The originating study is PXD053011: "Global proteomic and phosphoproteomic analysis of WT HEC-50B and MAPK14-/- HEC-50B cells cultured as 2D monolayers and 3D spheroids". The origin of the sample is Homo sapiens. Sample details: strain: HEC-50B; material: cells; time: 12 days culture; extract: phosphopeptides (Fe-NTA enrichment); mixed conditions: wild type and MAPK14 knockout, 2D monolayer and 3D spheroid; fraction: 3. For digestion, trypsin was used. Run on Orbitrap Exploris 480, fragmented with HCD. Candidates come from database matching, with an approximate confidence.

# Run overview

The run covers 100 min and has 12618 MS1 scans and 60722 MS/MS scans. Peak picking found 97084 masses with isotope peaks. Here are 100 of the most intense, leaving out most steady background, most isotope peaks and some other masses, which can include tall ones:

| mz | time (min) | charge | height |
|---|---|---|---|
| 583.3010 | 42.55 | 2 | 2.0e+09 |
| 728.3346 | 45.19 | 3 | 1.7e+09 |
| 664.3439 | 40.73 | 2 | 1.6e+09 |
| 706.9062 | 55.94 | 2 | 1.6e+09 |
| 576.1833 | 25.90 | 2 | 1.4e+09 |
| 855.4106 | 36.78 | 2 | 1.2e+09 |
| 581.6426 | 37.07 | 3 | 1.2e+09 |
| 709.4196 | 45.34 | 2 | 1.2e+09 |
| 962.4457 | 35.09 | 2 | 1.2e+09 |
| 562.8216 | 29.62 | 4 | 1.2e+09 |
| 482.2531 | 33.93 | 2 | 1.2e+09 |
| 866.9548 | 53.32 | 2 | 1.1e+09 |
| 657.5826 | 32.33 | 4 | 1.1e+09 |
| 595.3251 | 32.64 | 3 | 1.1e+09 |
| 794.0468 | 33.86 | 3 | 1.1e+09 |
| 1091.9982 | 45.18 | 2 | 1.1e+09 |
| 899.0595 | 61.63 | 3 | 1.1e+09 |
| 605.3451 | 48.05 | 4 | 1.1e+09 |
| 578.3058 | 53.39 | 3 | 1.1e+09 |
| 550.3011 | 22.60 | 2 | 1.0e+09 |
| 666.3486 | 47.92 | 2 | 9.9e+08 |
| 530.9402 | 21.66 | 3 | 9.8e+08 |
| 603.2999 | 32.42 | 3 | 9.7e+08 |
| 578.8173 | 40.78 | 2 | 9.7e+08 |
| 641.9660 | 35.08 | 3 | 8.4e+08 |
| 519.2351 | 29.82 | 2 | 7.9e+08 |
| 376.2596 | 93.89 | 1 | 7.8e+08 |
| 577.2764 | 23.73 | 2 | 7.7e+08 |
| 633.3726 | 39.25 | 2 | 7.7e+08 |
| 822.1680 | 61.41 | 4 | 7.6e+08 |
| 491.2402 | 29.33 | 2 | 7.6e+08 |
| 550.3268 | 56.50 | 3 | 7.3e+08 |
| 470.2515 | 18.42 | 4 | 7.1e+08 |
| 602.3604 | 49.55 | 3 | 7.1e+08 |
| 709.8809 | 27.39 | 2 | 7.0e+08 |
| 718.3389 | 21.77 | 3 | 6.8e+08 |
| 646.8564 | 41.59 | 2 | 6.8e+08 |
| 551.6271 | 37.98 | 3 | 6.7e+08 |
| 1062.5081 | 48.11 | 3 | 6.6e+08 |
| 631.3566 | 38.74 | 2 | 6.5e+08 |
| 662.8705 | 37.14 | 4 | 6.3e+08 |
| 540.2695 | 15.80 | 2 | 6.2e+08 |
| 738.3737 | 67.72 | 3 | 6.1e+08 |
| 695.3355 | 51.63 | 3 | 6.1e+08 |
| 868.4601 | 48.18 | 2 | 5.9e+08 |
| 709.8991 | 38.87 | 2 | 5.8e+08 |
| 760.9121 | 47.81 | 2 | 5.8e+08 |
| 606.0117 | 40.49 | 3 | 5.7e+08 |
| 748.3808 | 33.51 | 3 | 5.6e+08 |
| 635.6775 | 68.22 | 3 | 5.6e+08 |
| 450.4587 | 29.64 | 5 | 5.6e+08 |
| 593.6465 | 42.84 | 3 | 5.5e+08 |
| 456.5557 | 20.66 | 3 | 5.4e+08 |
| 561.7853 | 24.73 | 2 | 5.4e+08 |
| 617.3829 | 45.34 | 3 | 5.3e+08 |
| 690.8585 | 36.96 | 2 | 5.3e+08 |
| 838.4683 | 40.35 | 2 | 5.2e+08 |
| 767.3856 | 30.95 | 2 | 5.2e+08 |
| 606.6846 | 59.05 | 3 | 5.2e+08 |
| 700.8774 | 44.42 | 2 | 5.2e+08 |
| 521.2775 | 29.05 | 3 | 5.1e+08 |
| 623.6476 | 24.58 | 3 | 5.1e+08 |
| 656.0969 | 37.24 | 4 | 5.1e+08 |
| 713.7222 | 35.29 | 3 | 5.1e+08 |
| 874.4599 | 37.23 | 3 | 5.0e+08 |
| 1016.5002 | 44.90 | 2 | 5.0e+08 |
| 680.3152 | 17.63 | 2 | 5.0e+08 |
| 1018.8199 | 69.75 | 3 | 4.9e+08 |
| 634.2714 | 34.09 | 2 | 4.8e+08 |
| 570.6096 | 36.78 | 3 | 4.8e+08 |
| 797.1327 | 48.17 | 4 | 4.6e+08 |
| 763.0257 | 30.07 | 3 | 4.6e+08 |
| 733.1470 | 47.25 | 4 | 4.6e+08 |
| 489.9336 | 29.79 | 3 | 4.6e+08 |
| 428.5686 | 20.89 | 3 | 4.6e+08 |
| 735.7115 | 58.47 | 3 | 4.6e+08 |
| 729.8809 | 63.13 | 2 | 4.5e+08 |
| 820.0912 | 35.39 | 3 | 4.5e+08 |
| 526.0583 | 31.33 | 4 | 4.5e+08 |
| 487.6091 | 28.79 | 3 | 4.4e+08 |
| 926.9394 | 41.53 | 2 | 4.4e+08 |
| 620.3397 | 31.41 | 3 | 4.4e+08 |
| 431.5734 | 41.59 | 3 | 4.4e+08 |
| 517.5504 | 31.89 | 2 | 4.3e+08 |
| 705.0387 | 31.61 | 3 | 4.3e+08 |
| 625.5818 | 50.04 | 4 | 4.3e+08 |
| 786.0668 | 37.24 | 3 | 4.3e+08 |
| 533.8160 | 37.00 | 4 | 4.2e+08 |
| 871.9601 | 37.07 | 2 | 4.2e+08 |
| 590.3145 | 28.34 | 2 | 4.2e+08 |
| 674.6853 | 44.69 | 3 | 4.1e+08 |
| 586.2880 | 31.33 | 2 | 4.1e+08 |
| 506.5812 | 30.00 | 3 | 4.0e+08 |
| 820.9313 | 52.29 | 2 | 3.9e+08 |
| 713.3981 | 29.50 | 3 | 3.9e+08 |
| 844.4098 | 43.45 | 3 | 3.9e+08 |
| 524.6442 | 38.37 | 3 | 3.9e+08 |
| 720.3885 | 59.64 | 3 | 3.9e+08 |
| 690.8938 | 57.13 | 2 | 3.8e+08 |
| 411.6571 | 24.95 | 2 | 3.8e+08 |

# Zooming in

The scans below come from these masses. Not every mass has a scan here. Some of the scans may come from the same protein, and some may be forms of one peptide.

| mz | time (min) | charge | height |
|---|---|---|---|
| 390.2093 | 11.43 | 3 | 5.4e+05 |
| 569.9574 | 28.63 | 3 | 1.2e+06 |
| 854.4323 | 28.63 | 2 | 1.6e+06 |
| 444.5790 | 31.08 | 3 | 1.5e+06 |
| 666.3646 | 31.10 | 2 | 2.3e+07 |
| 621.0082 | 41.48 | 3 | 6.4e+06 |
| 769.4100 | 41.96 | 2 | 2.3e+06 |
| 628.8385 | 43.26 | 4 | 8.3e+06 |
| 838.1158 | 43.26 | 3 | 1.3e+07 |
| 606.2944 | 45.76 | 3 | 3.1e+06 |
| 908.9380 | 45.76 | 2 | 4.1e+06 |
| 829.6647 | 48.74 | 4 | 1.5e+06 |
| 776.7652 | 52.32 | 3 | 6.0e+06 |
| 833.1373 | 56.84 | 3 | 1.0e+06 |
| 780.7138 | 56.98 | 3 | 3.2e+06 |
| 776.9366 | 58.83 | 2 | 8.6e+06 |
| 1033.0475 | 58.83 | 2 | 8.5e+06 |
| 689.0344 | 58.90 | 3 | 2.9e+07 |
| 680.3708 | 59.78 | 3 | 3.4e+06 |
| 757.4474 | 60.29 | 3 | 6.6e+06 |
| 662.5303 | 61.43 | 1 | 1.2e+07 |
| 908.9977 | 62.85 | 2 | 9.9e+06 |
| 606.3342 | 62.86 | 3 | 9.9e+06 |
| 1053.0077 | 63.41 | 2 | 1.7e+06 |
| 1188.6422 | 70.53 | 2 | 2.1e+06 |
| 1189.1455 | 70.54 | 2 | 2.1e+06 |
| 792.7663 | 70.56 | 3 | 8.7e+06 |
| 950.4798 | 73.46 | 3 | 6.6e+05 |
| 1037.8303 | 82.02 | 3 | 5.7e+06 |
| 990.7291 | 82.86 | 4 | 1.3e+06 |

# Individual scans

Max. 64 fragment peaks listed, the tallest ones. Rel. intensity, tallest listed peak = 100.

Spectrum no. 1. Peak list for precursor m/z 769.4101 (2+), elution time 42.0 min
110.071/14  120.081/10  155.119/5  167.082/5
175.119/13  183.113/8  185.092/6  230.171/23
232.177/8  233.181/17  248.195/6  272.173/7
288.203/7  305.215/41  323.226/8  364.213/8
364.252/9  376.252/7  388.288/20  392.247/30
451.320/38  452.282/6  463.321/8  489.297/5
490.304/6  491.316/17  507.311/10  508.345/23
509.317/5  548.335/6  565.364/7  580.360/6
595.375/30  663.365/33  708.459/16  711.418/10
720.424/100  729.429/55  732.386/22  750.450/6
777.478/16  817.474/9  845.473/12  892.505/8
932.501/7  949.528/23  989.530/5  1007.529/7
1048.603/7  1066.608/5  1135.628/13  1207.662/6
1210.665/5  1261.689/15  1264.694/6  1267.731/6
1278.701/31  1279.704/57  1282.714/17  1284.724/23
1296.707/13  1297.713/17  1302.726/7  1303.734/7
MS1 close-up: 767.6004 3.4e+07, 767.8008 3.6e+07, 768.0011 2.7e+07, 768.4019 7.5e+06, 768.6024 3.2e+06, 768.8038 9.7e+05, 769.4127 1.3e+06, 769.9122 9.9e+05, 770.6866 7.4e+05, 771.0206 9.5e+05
Ions assigned: y1 +K(tmtpro) (451.32) | y2 +G (508.35) | y3 +S (595.38) | y4 +L (708.46) | b1 +(tmtpro)-S (392.25) | b2 +V (491.32) | b3 +G (548.34) | b4 +D (663.37) | y5-H3PO4 (777.48) | y6-H3PO4 (892.51) | y7-H3PO4 (949.53) | y8-H3PO4 (1048.60) | b5-H3PO4 (732.39) | b6-H3PO4 (845.47) | b7-H3PO4 (932.50) | b8-H3PO4 (989.53) | a1 (364.25) | a2 (463.32) | prec-H3PO4++ (720.42) | whole tag (305.22)
Ranking: {"(tmtpro)-SVGDS(ph)LSGK(tmtpro)": "99%"}

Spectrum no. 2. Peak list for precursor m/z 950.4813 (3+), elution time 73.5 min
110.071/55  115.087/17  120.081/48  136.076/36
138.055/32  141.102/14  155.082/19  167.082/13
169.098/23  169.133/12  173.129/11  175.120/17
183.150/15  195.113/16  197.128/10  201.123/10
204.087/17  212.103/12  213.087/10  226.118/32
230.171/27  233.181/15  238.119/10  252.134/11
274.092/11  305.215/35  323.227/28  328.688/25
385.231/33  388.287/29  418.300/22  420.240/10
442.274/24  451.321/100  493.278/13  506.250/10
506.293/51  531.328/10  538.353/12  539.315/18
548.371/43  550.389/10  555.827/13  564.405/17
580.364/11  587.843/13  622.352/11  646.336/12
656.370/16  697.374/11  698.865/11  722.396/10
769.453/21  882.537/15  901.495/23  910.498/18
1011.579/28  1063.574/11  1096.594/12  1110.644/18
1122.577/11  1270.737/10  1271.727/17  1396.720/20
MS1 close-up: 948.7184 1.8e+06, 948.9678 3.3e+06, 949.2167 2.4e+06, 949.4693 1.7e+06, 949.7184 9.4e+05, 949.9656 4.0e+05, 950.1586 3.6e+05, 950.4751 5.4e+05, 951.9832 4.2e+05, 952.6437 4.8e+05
Ions assigned: y1 +K(tmtpro) (451.32) | y2 +L (564.41) | b1 +(tmtpro)-H (442.27) | b3 +VD (656.37) | b3++ (328.69) | b4 +L (769.45) | b4++ (385.23) | b5 +L (882.54) | b6 +E (1011.58) | b6++ (506.29) | b7 +V (1110.64) | b7++ (555.83) | y8-H3PO4 (1096.59) | Imm-H (110.07) | Imm-F (120.08) | whole tag (305.22)
Ranking: {"(tmtpro)-HVDLLEVAQETDGFS(ph)GSDLK(tmtpro) via the M+1 peak": "50%", "(tmtpro)-HVDLLEVAQETDGFSGS(ph)DLK(tmtpro) via the M+1 peak": "40%"}

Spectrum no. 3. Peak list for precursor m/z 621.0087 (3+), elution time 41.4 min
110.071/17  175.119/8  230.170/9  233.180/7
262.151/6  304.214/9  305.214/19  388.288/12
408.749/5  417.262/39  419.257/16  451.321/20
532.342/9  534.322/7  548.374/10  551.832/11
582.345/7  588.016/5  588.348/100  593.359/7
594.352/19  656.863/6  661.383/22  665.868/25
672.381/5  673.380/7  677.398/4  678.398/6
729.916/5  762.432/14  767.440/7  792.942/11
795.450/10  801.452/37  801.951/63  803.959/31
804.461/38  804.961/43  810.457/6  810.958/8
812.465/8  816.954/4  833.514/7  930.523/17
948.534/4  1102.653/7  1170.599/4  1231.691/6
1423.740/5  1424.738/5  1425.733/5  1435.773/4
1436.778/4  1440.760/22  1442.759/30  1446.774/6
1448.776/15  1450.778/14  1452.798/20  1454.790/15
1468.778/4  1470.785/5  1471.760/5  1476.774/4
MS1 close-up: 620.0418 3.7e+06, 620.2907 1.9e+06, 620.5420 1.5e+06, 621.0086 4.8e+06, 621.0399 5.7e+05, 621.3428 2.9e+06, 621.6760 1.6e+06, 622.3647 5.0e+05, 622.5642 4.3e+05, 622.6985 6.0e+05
Ions assigned: y1 +K(tmtpro) (451.32) | y2++ +R (304.21) | y4 +PE (833.51) | y4++ (417.26) | y9 (1442.76) | b1 +(tmtpro)-N (419.26) | b2 +L (532.34) | b3 +E (661.38) | b4 +T (762.43) | y4-NH3++ (408.75) | y7-H3PO4 (1102.65) | y7-H3PO4++ (551.83) | y8-H3PO4 (1231.69) | y9-H2O (1424.74) | y9-NH3 (1425.73) | b6-H3PO4 (930.52) | b9-H3PO4++ (656.86) | prec-H3PO4+++ (588.35) | whole tag (305.21)
Ranking: {"(tmtpro)-NLETVS(ph)PERK(tmtpro)": "99%"}

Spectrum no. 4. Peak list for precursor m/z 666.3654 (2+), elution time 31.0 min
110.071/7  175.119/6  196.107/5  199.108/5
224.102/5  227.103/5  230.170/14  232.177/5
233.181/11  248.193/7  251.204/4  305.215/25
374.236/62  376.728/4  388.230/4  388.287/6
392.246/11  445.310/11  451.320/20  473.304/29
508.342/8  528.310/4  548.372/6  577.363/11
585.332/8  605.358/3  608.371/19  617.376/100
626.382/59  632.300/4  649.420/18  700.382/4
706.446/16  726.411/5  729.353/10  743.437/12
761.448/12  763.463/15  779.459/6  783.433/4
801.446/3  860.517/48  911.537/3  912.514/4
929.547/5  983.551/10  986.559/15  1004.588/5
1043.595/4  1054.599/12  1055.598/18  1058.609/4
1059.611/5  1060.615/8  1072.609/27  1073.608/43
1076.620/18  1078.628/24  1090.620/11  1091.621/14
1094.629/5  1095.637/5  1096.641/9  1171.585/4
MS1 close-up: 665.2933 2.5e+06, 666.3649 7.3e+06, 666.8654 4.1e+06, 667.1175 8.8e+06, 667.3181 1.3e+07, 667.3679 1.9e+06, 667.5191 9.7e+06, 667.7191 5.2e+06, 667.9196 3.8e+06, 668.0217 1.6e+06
Ions assigned: y1 +K(tmtpro) (451.32) | y3 +PT (649.42) | y4 +G (706.45) | y5 +G (763.46) | y6 +P (860.52) | b3-H3PO4 (528.31) | b4-H3PO4 (585.33) | b6-H3PO4 (783.43) | prec-H3PO4++ (617.38) | whole tag (305.22)
Ranking: {"(tmtpro)-S(ph)PGGPTK(tmtpro)": "99%"}

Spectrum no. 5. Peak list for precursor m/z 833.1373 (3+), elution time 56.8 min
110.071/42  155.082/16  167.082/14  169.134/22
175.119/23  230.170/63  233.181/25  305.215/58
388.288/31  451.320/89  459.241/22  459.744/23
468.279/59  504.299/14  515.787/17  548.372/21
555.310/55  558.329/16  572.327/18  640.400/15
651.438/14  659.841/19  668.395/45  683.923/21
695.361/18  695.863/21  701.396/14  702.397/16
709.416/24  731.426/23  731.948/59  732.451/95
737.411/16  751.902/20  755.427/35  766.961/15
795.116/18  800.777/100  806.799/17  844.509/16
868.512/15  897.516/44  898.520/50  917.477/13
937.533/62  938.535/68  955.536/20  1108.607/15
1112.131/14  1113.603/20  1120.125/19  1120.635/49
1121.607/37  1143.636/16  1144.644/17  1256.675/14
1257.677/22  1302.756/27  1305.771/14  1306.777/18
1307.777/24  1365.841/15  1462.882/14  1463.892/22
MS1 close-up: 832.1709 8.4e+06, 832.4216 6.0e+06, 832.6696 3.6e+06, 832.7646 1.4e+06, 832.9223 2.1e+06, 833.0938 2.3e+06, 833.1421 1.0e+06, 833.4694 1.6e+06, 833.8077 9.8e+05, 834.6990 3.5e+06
Ions assigned: y1 +K(tmtpro) (451.32) | y6 (1365.84) | y7 +P (1462.88) | y7++ (731.95) | b1 +(tmtpro)-Y (468.28) | b2 +S (555.31) | b3 +I (668.40) | b4 +S (755.43) | b5 +L (868.51) | b4-H2O (737.41) | b6-H3PO4 (937.53) | a3 (640.40) | whole tag (305.22) | y7++ iso1 (732.45) | b6-H3PO4 iso1 (938.54) | y7 iso1 (1463.89)
Ranking: {"(tmtpro)-YSISLS(ph)PPEQQK(tmtpro)K(tmtpro)": "99%"}

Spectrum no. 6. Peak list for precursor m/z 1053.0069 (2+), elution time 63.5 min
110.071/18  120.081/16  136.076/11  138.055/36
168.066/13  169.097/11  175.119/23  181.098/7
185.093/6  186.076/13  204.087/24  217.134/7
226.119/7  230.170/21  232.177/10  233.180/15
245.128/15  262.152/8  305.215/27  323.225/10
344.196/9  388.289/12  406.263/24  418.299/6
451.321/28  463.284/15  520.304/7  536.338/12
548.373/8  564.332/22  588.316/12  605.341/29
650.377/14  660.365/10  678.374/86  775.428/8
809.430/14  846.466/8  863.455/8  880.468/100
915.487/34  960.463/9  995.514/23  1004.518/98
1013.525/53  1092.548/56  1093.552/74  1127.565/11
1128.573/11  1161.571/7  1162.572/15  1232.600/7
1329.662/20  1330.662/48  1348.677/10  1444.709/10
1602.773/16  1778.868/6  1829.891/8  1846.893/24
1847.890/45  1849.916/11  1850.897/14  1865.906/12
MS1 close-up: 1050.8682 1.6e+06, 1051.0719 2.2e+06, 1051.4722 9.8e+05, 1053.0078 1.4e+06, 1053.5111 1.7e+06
Ions assigned: y1 +R (175.12) | y2 +S (262.15) | y5 +PFV (605.34) | y7 +GF (809.43) | y8 +A (880.47) | y10 +PD (1092.55) | b1 +(tmtpro)-T (406.26) | b2 +G (463.28) | b3 +T (564.33) | b4 +N (678.37) | b5 +P (775.43) | b6 +A (846.47) | y3-NH3 (344.20) | y5-NH3 (588.32) | y11-H3PO4 (1161.57) | y12-H3PO4 (1232.60) | y13-H3PO4 (1329.66) | b4-H2O (660.37) | b7-H3PO4 (915.49) | b9-H3PO4 (1127.57) | a3 (536.34) | a4 (650.38) | int(PA) (169.10) | int(FP-CO) (217.13) | int(FP) (245.13) | Imm-F (120.08) | whole tag (305.22) | y10 iso1 (1093.55) | b9-H3PO4 iso1 (1128.57)
Ranking: {"(tmtpro)-TGTNPAS(ph)PDAGFPFVSR": "99%"}

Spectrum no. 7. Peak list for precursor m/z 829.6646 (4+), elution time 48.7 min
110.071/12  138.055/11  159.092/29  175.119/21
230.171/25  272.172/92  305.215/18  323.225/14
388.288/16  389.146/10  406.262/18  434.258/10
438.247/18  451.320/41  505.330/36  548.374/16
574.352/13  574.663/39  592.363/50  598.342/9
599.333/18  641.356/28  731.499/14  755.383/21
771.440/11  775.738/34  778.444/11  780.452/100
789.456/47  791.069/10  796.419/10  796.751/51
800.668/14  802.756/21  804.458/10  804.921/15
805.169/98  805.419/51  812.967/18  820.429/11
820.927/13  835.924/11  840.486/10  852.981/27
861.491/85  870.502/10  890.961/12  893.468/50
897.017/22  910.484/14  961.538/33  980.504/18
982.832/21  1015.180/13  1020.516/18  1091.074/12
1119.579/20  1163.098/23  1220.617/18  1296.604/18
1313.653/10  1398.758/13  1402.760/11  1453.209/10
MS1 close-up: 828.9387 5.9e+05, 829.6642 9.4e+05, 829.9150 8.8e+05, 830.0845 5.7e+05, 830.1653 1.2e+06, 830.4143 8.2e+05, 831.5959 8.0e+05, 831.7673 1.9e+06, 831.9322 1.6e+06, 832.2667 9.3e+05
Ions assigned: y1 +R (175.12) | y2 +P (272.17) | y13++ (910.48) | b1 +(tmtpro)-T (406.26) | b2 +V (505.33) | b3 +S (592.36) | b4 +W (778.44) | b5 +D (893.47) | b6 +S (980.50) | b10 (1296.60) | y4-H3PO4 (438.25) | y7-H3PO4 (755.38) | y11-NH3++ (804.92) | y12-H3PO4++ (812.97) | y13-H3PO4++ (861.49) | y14-H3PO4++ (897.02) | y15-H3PO4++ (961.54) | y18-H3PO4++ (1091.07) | y19-H3PO4++ (1119.58) | y20-H3PO4++ (1163.10) | y21-H3PO4++ (1220.62) | y22-H3PO4++ (1313.65) | b3-H2O (574.35) | prec-H3PO4++++ (805.17) | int(SWD) (389.15) | Imm-W (159.09) | whole tag (305.22) | prec-H3PO4++++ iso1 (805.42)
Ranking: {"(tmtpro)-TVSWDSGGSDEAPPK(tmtpro)PSRPGYPS(ph)PR": "99%"}

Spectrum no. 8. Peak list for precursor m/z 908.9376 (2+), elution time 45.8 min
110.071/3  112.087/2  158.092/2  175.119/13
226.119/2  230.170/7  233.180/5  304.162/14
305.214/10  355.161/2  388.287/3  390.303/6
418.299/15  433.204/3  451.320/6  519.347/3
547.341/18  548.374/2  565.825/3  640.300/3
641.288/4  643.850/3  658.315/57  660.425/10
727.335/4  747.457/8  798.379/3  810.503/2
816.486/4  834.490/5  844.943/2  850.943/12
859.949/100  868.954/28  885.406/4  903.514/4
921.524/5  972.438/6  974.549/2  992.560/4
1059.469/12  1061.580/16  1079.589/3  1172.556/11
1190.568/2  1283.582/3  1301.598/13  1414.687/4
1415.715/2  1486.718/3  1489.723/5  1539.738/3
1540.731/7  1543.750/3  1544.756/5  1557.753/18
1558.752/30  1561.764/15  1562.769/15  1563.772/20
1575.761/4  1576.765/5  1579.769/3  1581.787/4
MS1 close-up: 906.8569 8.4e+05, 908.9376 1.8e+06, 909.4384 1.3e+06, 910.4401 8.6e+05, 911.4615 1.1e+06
Ions assigned: y1 +R (175.12) | y2 +E (304.16) | y3 +E (433.20) | y5 +PQ (658.32) | b1 +(tmtpro)-L (418.30) | b2 +E (547.34) | b3 +L (660.43) | b4 +S (747.46) | b5 +S (834.49) | b6 +S (921.52) | b7 +A (992.56) | y1-NH3 (158.09) | y5-H2O (640.30) | y5-NH3 (641.29) | y6-H3PO4 (727.34) | y7-H3PO4 (798.38) | y8-H3PO4 (885.41) | y9-H3PO4 (972.44) | y10-H3PO4 (1059.47) | y11-H3PO4 (1172.56) | y12-H3PO4 (1301.60) | b5-H2O (816.49) | b6-H2O (903.51) | b7-H2O (974.55) | b8-H3PO4 (1061.58) | a1 (390.30) | a2 (519.35) | prec-H3PO4++ (859.95) | int(PQ) (226.12) | int(PQE) (355.16) | Imm-R-NH3 (112.09) | whole tag (305.21)
Ranking: {"(tmtpro)-LELSSSAS(ph)PQEER": "99%"}

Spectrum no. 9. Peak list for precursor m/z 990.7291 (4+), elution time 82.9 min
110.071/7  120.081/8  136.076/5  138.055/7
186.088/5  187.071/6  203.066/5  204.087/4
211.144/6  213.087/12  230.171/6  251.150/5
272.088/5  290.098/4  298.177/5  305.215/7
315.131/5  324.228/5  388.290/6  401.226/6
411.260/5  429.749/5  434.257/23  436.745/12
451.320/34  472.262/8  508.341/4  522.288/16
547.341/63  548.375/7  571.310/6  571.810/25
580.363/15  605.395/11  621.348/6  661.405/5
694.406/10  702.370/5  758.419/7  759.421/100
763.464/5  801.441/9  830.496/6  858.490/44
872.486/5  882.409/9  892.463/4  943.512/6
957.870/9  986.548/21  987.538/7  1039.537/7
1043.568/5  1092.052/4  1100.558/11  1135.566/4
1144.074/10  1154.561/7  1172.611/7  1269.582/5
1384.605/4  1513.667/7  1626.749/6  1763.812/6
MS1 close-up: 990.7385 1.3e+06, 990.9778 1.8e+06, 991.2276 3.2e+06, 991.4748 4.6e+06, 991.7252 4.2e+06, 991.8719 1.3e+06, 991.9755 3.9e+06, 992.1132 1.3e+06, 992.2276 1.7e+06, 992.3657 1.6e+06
Ions assigned: y1 +K(tmtpro) (451.32) | y2 +E (580.36) | y3 +N (694.41) | b1 +(tmtpro)-E (434.26) | b2 +L (547.34) | b4 +PD (759.42) | b5 +V (858.49) | b6 +Q (986.55) | b7 +G (1043.57) | b8 +E (1172.61) | y5-H3PO4 (892.46) | y6-H3PO4 (1039.54) | y7-H3PO4 (1154.56) | y8-H3PO4 (1269.58) | y10-H3PO4 (1513.67) | y11-H3PO4 (1626.75) | y12-H3PO4 (1763.81) | y12-H3PO4++ (882.41) | y16-H3PO4++ (1100.56) | y17-H3PO4++ (1144.07) | a5 (830.50) | int(QG) (186.09) | int(GE) (187.07) | int(SD) (203.07) | int(LP) (211.14) | int(PD) (213.09) | int(LH) (251.15) | int(SDS-H2O) (272.09) | int(SDS) (290.10) | int(ISP) (298.18) | int(QGE) (315.13) | int(PLL) (324.23) | int(ISPL) (411.26) | Imm-H (110.07) | Imm-F (120.08) | whole tag (305.22)
Ranking: {"(tmtpro)-ELPDVQGESDSISPLLLHLEDDDFS(ph)ENEK(tmtpro) via the M+1 peak": "99%"}

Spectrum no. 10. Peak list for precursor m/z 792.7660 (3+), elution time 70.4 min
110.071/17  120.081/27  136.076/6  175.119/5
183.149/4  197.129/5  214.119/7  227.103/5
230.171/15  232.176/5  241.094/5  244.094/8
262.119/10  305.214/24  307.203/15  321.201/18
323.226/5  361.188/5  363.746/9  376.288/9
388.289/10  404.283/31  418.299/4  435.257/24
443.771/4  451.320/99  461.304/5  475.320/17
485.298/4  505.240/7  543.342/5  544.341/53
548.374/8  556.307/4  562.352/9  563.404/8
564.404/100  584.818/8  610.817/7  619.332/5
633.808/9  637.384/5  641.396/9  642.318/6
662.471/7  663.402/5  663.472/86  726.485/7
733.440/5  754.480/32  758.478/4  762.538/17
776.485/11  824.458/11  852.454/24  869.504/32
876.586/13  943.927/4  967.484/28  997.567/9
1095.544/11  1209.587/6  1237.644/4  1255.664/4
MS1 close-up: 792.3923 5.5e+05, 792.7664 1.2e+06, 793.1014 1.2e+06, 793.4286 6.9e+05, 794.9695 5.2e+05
Ions assigned: y1 +K(tmtpro) (451.32) | y2 +I (564.40) | y3 +V (663.47) | y4 +V (762.54) | y5 +N (876.59) | b1 +(tmtpro)-V (404.28) | b2 +A (475.32) | b3 +S(ph) (642.32) | b5 +PL (852.45) | b6 +D (967.48) | b7 +Q (1095.54) | b8 +N (1209.59) | b3-H3PO4 (544.34) | b4-H3PO4 (641.40) | b5-H3PO4 (754.48) | b6-H3PO4 (869.50) | b7-H3PO4 (997.57) | b10-H3PO4 (1255.66) | a1 (376.29) | a5 (824.46) | int(NV) (214.12) | int(DQ) (244.09) | int(FN) (262.12) | int(FNV) (361.19) | Imm-F (120.08) | whole tag (305.21)
Ranking: {"(tmtpro)-VAS(ph)PLDQNGSFNVVIK(tmtpro)": "99%"}

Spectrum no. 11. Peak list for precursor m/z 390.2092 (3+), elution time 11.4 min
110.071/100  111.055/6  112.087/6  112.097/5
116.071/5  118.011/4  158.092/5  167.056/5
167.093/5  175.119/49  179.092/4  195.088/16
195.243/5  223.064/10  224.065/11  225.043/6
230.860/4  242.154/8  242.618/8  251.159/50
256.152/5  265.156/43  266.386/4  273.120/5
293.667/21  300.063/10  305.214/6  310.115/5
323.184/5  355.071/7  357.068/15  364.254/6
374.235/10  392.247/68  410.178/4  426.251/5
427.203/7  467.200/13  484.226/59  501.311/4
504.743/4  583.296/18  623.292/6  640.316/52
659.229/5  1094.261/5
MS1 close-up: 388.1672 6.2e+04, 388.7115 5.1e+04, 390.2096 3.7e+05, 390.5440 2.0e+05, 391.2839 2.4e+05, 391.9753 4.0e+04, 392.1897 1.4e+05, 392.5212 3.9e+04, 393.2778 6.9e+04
Ions assigned: y1 +R (175.12) | y3 +HD (427.20) | y4 +G (484.23) | y4++ (242.62) | y5 +V (583.30) | y6 +G (640.32) | b1 +(tmtpro)-S (392.25) | b2++ +H (265.16) | b3++ +G (293.67) | y1-NH3 (158.09) | y2-NH3 (273.12) | y3-NH3 (410.18) | y4-NH3 (467.20) | y6-NH3 (623.29) | b2-H2O++ (256.15) | a1 (364.25) | a2 (501.31) | int(HG-CO) (167.09) | int(HG) (195.09) | int(GHD) (310.12) | Imm-H (110.07) | Imm-R-NH3 (112.09) | whole tag (305.21)
Ranking: {"(tmtpro)-SHGVGHDR": "99%"}

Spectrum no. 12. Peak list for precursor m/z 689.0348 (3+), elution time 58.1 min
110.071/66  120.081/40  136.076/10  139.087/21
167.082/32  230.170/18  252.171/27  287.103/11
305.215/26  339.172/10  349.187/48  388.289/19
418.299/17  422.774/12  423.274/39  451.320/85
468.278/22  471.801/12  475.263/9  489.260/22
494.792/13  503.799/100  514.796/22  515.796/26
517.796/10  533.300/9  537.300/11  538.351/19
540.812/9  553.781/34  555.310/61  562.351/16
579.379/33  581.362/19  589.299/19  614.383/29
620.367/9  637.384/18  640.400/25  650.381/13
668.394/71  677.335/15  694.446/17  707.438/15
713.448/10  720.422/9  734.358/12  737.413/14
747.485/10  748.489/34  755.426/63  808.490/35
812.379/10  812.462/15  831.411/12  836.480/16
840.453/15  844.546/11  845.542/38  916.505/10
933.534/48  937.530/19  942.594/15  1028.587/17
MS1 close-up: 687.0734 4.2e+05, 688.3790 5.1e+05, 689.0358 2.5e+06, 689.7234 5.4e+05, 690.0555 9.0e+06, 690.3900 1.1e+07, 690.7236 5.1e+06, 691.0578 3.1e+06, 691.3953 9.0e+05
Compared with scan 5, this peptide measures about 432.31 Da lighter. The peaks in common include that scan's b1, b2, b3, b4 and y1. Moved by the same mass, divided by the ion's charge: scan 5's y6 to 933.53 (y5 here), y7++ to 515.80 (y6++ here).
Ions assigned: y1 +K(tmtpro) (451.32) | y2 +Q (579.38) | y3 +Q (707.44) | y4 +E (836.48) | y5 +P (933.53) | y6++ +P (515.80) | b1 +(tmtpro)-Y (468.28) | b2 +S (555.31) | b3 +I (668.39) | b4 +S (755.43) | y2-NH3 (562.35) | y5-NH3 (916.51) | b2-H2O (537.30) | b3-H2O (650.38) | b4-H2O (737.41) | b6-H3PO4 (937.53) | a3 (640.40) | Imm-Y (136.08) | whole tag (305.22)
Ranking: {"(tmtpro)-YSISLS(ph)PPEQQK(tmtpro)": "99%"}

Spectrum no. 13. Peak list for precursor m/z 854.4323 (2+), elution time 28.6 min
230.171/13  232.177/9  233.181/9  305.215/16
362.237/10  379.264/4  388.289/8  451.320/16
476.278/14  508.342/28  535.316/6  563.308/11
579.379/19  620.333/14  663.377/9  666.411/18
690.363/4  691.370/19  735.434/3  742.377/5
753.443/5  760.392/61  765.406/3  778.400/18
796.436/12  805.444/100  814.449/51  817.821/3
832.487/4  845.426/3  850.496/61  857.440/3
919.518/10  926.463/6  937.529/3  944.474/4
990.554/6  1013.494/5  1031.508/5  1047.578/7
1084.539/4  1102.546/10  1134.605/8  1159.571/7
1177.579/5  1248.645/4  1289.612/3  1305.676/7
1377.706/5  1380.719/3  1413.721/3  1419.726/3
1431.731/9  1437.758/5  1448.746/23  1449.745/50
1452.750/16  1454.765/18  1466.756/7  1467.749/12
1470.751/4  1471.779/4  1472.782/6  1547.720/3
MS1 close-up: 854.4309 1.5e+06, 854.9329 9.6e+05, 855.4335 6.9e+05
Ions assigned: y1 +K(tmtpro) (451.32) | y2 +G (508.34) | y3 +A (579.38) | y4 +S (666.41) | y5 +S (753.44) | y6 +P (850.50) | b1 +(tmtpro)-G (362.24) | b2 +N (476.28) | b3 +S (563.31) | b4 +G (620.33) | b5 +A (691.37) | y5-H2O (735.43) | y6-H2O (832.49) | y7-H3PO4 (919.52) | y8-H3PO4 (990.55) | y9-H3PO4 (1047.58) | y10-H3PO4 (1134.61) | y11-H3PO4 (1248.65) | b6-H3PO4 (760.39) | b7-H3PO4 (857.44) | b8-H3PO4 (944.47) | b9-H3PO4 (1031.51) | b10-H3PO4 (1102.55) | b11-H3PO4 (1159.57) | a3 (535.32) | a5 (663.38) | prec-H3PO4++ (805.44) | prec-H2O++ (845.43) | whole tag (305.22)
Ranking: {"(tmtpro)-GNSGAS(ph)PSSAGK(tmtpro)": "99%"}

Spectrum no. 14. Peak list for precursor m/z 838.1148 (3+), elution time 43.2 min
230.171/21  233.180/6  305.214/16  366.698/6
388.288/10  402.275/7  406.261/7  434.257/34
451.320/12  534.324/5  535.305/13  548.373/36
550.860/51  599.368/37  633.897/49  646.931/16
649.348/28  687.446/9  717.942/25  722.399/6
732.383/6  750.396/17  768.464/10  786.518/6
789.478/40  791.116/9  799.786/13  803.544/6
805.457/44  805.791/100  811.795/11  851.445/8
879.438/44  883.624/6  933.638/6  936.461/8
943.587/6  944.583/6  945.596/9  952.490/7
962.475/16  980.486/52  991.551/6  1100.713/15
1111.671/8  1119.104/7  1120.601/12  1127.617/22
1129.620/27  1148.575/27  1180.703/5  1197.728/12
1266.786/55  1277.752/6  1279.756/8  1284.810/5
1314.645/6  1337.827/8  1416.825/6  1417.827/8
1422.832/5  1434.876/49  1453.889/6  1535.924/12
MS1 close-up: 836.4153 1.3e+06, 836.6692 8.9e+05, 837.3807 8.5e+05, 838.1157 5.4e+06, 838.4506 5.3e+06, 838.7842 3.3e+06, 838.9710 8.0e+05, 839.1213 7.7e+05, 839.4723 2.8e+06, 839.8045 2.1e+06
Ions assigned: y1 +K(tmtpro) (451.32) | y2 +P (548.37) | y4 +VR (803.54) | y4++ (402.28) | y7 +PTV (1100.71) | y7++ (550.86) | b1 +(tmtpro)-E (434.26) | b2 +T (535.31) | b3 +N (649.35) | b4 +T (750.40) | b5 +E (879.44) | b6 +T (980.49) | b8 +PA (1148.58) | y3-NH3 (687.45) | y4-NH3 (786.52) | y9-H3PO4 (1266.79) | y9-H3PO4++ (633.90) | y10-H3PO4 (1337.83) | y11-H3PO4 (1434.88) | y11-H3PO4++ (717.94) | y12-H3PO4 (1535.92) | y12-H3PO4++ (768.46) | b4-H2O (732.38) | b6-H2O (962.48) | b10-H3PO4 (1314.65) | a1 (406.26) | a4 (722.40) | a5 (851.45) | a6 (952.49) | prec-H3PO4+++ (805.46) | whole tag (305.21) | prec-H3PO4+++ iso1 (805.79)
Ranking: {"(tmtpro)-ETNTETPAPS(ph)PTVVRPK(tmtpro)": "99%"}

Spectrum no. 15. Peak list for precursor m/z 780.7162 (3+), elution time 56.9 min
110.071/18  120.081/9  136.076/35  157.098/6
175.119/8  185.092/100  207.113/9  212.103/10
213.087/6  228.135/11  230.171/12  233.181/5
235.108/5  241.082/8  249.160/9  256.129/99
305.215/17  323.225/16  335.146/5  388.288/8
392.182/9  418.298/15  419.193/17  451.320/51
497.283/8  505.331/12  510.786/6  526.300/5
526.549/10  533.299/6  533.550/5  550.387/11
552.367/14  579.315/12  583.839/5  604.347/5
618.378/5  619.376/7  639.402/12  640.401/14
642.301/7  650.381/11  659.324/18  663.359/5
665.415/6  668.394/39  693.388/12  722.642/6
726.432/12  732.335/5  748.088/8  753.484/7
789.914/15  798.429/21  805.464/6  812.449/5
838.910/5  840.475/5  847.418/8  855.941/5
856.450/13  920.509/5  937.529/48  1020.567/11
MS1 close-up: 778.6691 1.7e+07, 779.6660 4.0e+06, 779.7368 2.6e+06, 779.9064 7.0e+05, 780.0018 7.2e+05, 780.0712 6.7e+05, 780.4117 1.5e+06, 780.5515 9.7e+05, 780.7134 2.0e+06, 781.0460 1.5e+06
Ions assigned: y1 +K(tmtpro) (451.32) | y2 +T (552.37) | y3 +S (639.40) | y4 +S (726.43) | y5 +N (840.48) | y6 +P (937.53) | y12++ (847.42) | b2 +(ac)-AA (185.09) | b3 +A (256.13) | b4 +Y (419.19) | y6-NH3 (920.51) | y7-H3PO4 (1020.57) | y7-H3PO4++ (510.79) | y8-H3PO4++ (579.32) | y12-H3PO4++ (798.43) | y12-NH3++ (838.91) | y13-H3PO4++ (855.94) | a2 (157.10) | a3 (228.14) | int(AY-CO) (207.11) | int(PN) (212.10) | int(DP) (213.09) | int(AY) (235.11) | int(YLD) (392.18) | Imm-H (110.07) | Imm-Y (136.08) | whole tag (305.22)
Ranking: {"(ac)-AAAYLDPNLNHT(ph)PNSSTK(tmtpro)": "90%"}

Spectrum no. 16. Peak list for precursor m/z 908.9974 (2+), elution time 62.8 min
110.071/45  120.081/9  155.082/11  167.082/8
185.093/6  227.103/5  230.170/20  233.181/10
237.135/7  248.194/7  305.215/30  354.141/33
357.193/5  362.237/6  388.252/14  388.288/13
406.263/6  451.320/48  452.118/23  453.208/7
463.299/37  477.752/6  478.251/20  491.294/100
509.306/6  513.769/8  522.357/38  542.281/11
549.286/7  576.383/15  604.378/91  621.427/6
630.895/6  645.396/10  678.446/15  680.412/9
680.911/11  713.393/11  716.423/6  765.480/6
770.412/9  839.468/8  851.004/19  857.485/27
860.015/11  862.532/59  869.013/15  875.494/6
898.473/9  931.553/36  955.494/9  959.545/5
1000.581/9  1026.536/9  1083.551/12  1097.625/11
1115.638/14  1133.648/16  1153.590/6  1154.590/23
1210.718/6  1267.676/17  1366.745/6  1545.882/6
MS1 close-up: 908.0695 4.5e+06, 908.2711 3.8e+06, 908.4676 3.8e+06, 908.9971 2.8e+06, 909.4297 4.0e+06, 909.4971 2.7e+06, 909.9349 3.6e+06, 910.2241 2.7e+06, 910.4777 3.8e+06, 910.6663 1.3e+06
Ions assigned: y1 +K(tmtpro) (451.32) | y2 +A (522.36) | y3 +V (621.43) | y4 +G (678.45) | y5 +S (765.48) | y6 +P (862.53) | b1 +(tmtpro)-W (491.29) | b2 +L (604.38) | y7-H3PO4 (931.55) | y9-H3PO4 (1115.64) | b5-H3PO4 (857.49) | a1 (463.30) | a2 (576.38) | prec-H3PO4++ (860.02) | int(PS-H2O) (167.08) | int(PS) (185.09) | whole tag (305.22)
Ranking: {"(tmtpro)-WLPSS(ph)PSGVAK(tmtpro)": "85%", "(tmtpro)-WLPS(ph)SPSGVAK(tmtpro)": "15%"}

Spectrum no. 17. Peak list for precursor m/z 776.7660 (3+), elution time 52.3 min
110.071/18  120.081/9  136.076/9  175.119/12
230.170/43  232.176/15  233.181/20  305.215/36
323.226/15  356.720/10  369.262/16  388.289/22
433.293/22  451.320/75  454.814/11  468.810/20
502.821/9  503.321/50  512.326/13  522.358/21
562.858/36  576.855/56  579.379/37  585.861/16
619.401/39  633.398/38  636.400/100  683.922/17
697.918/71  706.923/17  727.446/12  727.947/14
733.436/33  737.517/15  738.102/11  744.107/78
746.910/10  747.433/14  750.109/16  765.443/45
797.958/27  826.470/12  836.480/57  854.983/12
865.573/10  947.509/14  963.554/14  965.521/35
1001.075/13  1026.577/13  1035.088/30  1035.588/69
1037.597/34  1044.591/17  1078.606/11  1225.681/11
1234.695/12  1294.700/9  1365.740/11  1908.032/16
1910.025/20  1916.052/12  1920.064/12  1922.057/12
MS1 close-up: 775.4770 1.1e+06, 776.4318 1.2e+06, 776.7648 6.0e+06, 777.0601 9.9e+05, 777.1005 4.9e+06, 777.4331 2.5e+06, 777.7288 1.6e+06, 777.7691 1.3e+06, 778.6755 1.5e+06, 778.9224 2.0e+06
Ions assigned: y1 +K(tmtpro) (451.32) | y2 +A (522.36) | y3 +G (579.38) | y4 +G (636.40) | y5 +E (765.44) | y6 +A (836.48) | y7 +E (965.52) | y8 +L (1078.61) | y9 +F (1225.68) | b1 +(tmtpro)-K(tmtpro) (737.52) | b1++ (369.26) | b2 +Q (865.57) | b2++ (433.29) | b3++ +A (468.81) | b7++ (746.91) | y5-H2O (747.43) | y7-H2O (947.51) | y10-H3PO4 (1294.70) | y11-H3PO4 (1365.74) | b4-H3PO4++ (503.32) | b5-H3PO4++ (576.86) | b6-H3PO4++ (633.40) | b7-H3PO4++ (697.92) | b8-H3PO4++ (733.44) | b9-H3PO4++ (797.96) | b10-H3PO4++ (826.47) | b11-H3PO4++ (854.98) | prec-H3PO4+++ (744.11) | Imm-F (120.08) | whole tag (305.22)
Ranking: {"(tmtpro)-K(tmtpro)QAS(ph)FLEAEGGAK(tmtpro)": "99%"}

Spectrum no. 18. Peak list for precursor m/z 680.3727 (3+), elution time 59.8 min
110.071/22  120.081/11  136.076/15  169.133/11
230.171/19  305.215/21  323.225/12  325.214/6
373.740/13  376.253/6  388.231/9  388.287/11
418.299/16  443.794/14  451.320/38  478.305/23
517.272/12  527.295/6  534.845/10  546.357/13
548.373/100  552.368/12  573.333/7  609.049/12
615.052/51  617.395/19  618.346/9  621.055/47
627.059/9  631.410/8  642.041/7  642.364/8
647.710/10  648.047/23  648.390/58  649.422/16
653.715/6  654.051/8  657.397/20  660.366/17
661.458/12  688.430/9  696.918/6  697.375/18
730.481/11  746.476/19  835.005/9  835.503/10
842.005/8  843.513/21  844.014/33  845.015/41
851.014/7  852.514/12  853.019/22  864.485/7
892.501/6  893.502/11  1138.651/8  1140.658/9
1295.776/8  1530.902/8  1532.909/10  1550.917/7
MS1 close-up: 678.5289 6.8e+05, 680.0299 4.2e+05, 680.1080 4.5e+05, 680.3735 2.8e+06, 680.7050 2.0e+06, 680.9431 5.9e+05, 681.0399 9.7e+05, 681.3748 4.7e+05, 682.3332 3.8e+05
Ions assigned: y1 +K(tmtpro) (451.32) | y2 +P (548.37) | y3 +T (649.42) | y3++ (325.21) | b1 +(tmtpro)-L (418.30) | b2 +Q (546.36) | b3 +A (617.40) | b4 +L (730.48) | b5++ +R (443.79) | b6++ +S(ph) (527.30) | y3-H2O (631.41) | y4-H2O (688.43) | b6-H3PO4++ (478.31) | b7-H3PO4++ (534.85) | b8-H3PO4++ (618.35) | b10-H3PO4++ (697.38) | prec-H3PO4+++ (647.71) | whole tag (305.22) | prec-H3PO4+++ iso1 (648.05)
Ranking: {"(tmtpro)-LQALRS(ph)LS(ph)GTPK(tmtpro)": "95%"}

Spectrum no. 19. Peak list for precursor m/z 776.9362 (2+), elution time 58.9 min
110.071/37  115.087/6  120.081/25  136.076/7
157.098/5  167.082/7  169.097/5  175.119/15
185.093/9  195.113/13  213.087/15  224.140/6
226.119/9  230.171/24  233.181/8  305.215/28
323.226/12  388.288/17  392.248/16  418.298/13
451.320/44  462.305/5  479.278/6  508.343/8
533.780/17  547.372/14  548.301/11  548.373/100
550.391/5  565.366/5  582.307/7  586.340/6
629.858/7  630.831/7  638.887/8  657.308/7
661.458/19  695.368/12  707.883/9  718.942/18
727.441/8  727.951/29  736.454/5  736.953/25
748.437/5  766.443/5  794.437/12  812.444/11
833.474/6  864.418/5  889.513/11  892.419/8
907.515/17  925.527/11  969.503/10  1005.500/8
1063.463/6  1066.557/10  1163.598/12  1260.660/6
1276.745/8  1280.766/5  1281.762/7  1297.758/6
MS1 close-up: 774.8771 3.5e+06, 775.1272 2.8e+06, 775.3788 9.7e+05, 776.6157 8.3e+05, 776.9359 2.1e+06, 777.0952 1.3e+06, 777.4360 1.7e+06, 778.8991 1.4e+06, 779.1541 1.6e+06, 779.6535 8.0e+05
Ions assigned: y1 +K(tmtpro) (451.32) | y2 +P (548.37) | y3 +L (661.46) | b1 +(tmtpro)-S (392.25) | b2 +S (479.28) | b5 +S(ph)FV (892.42) | b6 +L (1005.50) | b3-H3PO4 (548.30) | b4-H3PO4 (695.37) | b5-H3PO4 (794.44) | b6-H3PO4 (907.52) | a5 (864.42) | prec-H3PO4++ (727.95) | Imm-F (120.08) | whole tag (305.22)
Ranking: {"(tmtpro)-SSS(ph)FVLPK(tmtpro)": "95%"}

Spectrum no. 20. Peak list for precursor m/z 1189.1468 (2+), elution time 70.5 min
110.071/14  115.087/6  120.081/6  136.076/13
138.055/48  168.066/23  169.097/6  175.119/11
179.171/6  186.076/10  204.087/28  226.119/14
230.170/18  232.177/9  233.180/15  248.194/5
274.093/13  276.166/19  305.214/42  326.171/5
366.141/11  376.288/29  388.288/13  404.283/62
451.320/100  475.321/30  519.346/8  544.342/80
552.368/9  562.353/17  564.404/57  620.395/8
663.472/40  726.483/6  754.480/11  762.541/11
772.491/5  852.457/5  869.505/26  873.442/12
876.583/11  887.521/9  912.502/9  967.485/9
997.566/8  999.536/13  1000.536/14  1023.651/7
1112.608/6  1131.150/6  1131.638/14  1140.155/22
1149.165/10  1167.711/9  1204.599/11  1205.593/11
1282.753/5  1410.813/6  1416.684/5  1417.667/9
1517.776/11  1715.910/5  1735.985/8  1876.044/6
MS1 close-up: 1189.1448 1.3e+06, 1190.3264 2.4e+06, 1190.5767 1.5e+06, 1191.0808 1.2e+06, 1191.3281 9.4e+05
Against scan 10, this peptide measures about 1.00 Da heavier. Shared peaks include that scan's b2, b5, b6, y1, y2, y3, y4 and y5.
Ions assigned: y1 +K(tmtpro) (451.32) | y2 +I (564.40) | y3 +V (663.47) | y4 +V (762.54) | y5 +N (876.58) | y6 +F (1023.65) | y8 +GS (1167.71) | b1 +(tmtpro)-V (404.28) | b2 +A (475.32) | b5 +S(ph)PL (852.46) | b6 +D (967.49) | b3-H3PO4 (544.34) | b5-H3PO4 (754.48) | b6-H3PO4 (869.51) | b7-H3PO4 (997.57) | b14-H3PO4 (1715.91) | a1 (376.29) | prec-H3PO4++ (1140.16) | int(PLD) (326.17) | Imm-F (120.08) | whole tag (305.21)
Ranking: {"(tmtpro)-VAS(ph)PLDQN(deam)GSFNVVIK(tmtpro)": "75%", "(tmtpro)-VAS(ph)PLDQNGSFNVVIK(tmtpro) via the M+1 peak": "10%"}

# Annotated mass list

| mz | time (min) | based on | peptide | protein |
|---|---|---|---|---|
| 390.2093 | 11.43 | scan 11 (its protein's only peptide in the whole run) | (tmtpro)-SHGVGHDR | NKRF (rests on one peptide) |
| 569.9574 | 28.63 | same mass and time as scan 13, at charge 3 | (tmtpro)-GNSGAS(ph)PSSAGK(tmtpro) | MGA |
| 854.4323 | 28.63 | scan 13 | (tmtpro)-GNSGAS(ph)PSSAGK(tmtpro) | MGA |
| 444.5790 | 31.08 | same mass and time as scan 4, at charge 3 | (tmtpro)-S(ph)PGGPTK(tmtpro) | MGA |
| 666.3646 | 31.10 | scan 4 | (tmtpro)-S(ph)PGGPTK(tmtpro) | MGA |
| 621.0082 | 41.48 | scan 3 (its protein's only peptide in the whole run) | (tmtpro)-NLETVS(ph)PERK(tmtpro) | MDM1 (rests on one peptide) |
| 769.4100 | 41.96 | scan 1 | (tmtpro)-SVGDS(ph)LSGK(tmtpro) | MGA |
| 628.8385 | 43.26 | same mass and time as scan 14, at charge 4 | (tmtpro)-ETNTETPAPS(ph)PTVVRPK(tmtpro) | WWC1 |
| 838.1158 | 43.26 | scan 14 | (tmtpro)-ETNTETPAPS(ph)PTVVRPK(tmtpro) | WWC1 |
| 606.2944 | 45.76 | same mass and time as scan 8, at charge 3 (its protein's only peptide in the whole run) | (tmtpro)-LELSSSAS(ph)PQEER | AMBRA1 (rests on one peptide) |
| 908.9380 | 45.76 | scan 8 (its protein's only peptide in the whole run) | (tmtpro)-LELSSSAS(ph)PQEER | AMBRA1 (rests on one peptide) |
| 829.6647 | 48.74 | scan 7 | (tmtpro)-TVSWDSGGSDEAPPK(tmtpro)PSRPGYPS(ph)PR | PTK2 |
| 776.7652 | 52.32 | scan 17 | (tmtpro)-K(tmtpro)QAS(ph)FLEAEGGAK(tmtpro) | RIN2 |
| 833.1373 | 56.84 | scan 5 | (tmtpro)-YSISLS(ph)PPEQQK(tmtpro)K(tmtpro) | ACAP2 |
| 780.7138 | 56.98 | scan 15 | (ac)-AAAYLDPNLNHT(ph)PNSSTK(tmtpro) | PTK2 |
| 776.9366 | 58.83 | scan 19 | (tmtpro)-SSS(ph)FVLPK(tmtpro) | RIN2 |
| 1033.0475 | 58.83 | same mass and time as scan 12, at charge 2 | (tmtpro)-YSISLS(ph)PPEQQK(tmtpro) | ACAP2 |
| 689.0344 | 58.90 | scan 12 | (tmtpro)-YSISLS(ph)PPEQQK(tmtpro) | ACAP2 |
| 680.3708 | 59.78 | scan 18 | (tmtpro)-LQALRS(ph)LS(ph)GTPK(tmtpro) | WWC1 |
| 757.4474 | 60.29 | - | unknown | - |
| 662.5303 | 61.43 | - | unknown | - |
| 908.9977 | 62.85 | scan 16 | (tmtpro)-WLPSS(ph)PSGVAK(tmtpro) (site uncertain) | MGA |
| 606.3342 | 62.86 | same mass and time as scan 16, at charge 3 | (tmtpro)-WLPSS(ph)PSGVAK(tmtpro) (site uncertain) | MGA |
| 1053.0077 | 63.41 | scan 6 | (tmtpro)-TGTNPAS(ph)PDAGFPFVSR | MGA |
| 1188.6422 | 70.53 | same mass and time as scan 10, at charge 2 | (tmtpro)-VAS(ph)PLDQNGSFNVVIK(tmtpro) | MGA |
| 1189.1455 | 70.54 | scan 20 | (tmtpro)-VAS(ph)PLDQN(deam)GSFNVVIK(tmtpro) (uncertain) | MGA |
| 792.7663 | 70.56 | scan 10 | (tmtpro)-VAS(ph)PLDQNGSFNVVIK(tmtpro) | MGA |
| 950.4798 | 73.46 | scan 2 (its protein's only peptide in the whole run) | (tmtpro)-HVDLLEVAQETDGFS(ph)GSDLK(tmtpro) via the M+1 peak (site uncertain) | ATAD1 (rests on one peptide) |
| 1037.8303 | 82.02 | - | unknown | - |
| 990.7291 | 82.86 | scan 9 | (tmtpro)-ELPDVQGESDSISPLLLHLEDDDFS(ph)ENEK(tmtpro) via the M+1 peak | MGA |

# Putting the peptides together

- Scans 1, 4, 6, 9, 10, 13, 16 and 20: 7 peptides of MAX gene-associated protein (MGA, Q8IWI9). These scans cover residues 367-382, 445-455, 572-580, 766-782, 1328-1334, 2886-2914 and 3054-3065 of its 3065 residues.
- Scans 5 and 12: 2 peptides of Arf-GAP with coiled-coil, ANK repeat and PH domain-containing protein 2 (ACAP2, Q15057). These scans cover residues 516-528 of its 778 residues.
- Scans 7 and 15: 2 peptides of Focal adhesion kinase 1 (PTK2, Q05397). These scans cover residues 2-19 and 700-724 of its 1052 residues.
- Scans 14 and 18: 2 peptides of Protein KIBRA (WWC1, Q8IX03). These scans cover residues 518-529 and 890-906 of its 1113 residues.
- Scans 17 and 19: 2 peptides of Ras and Rab interactor 2 (RIN2, Q8WYP3). These scans cover residues 363-375 and 484-491 of its 895 residues.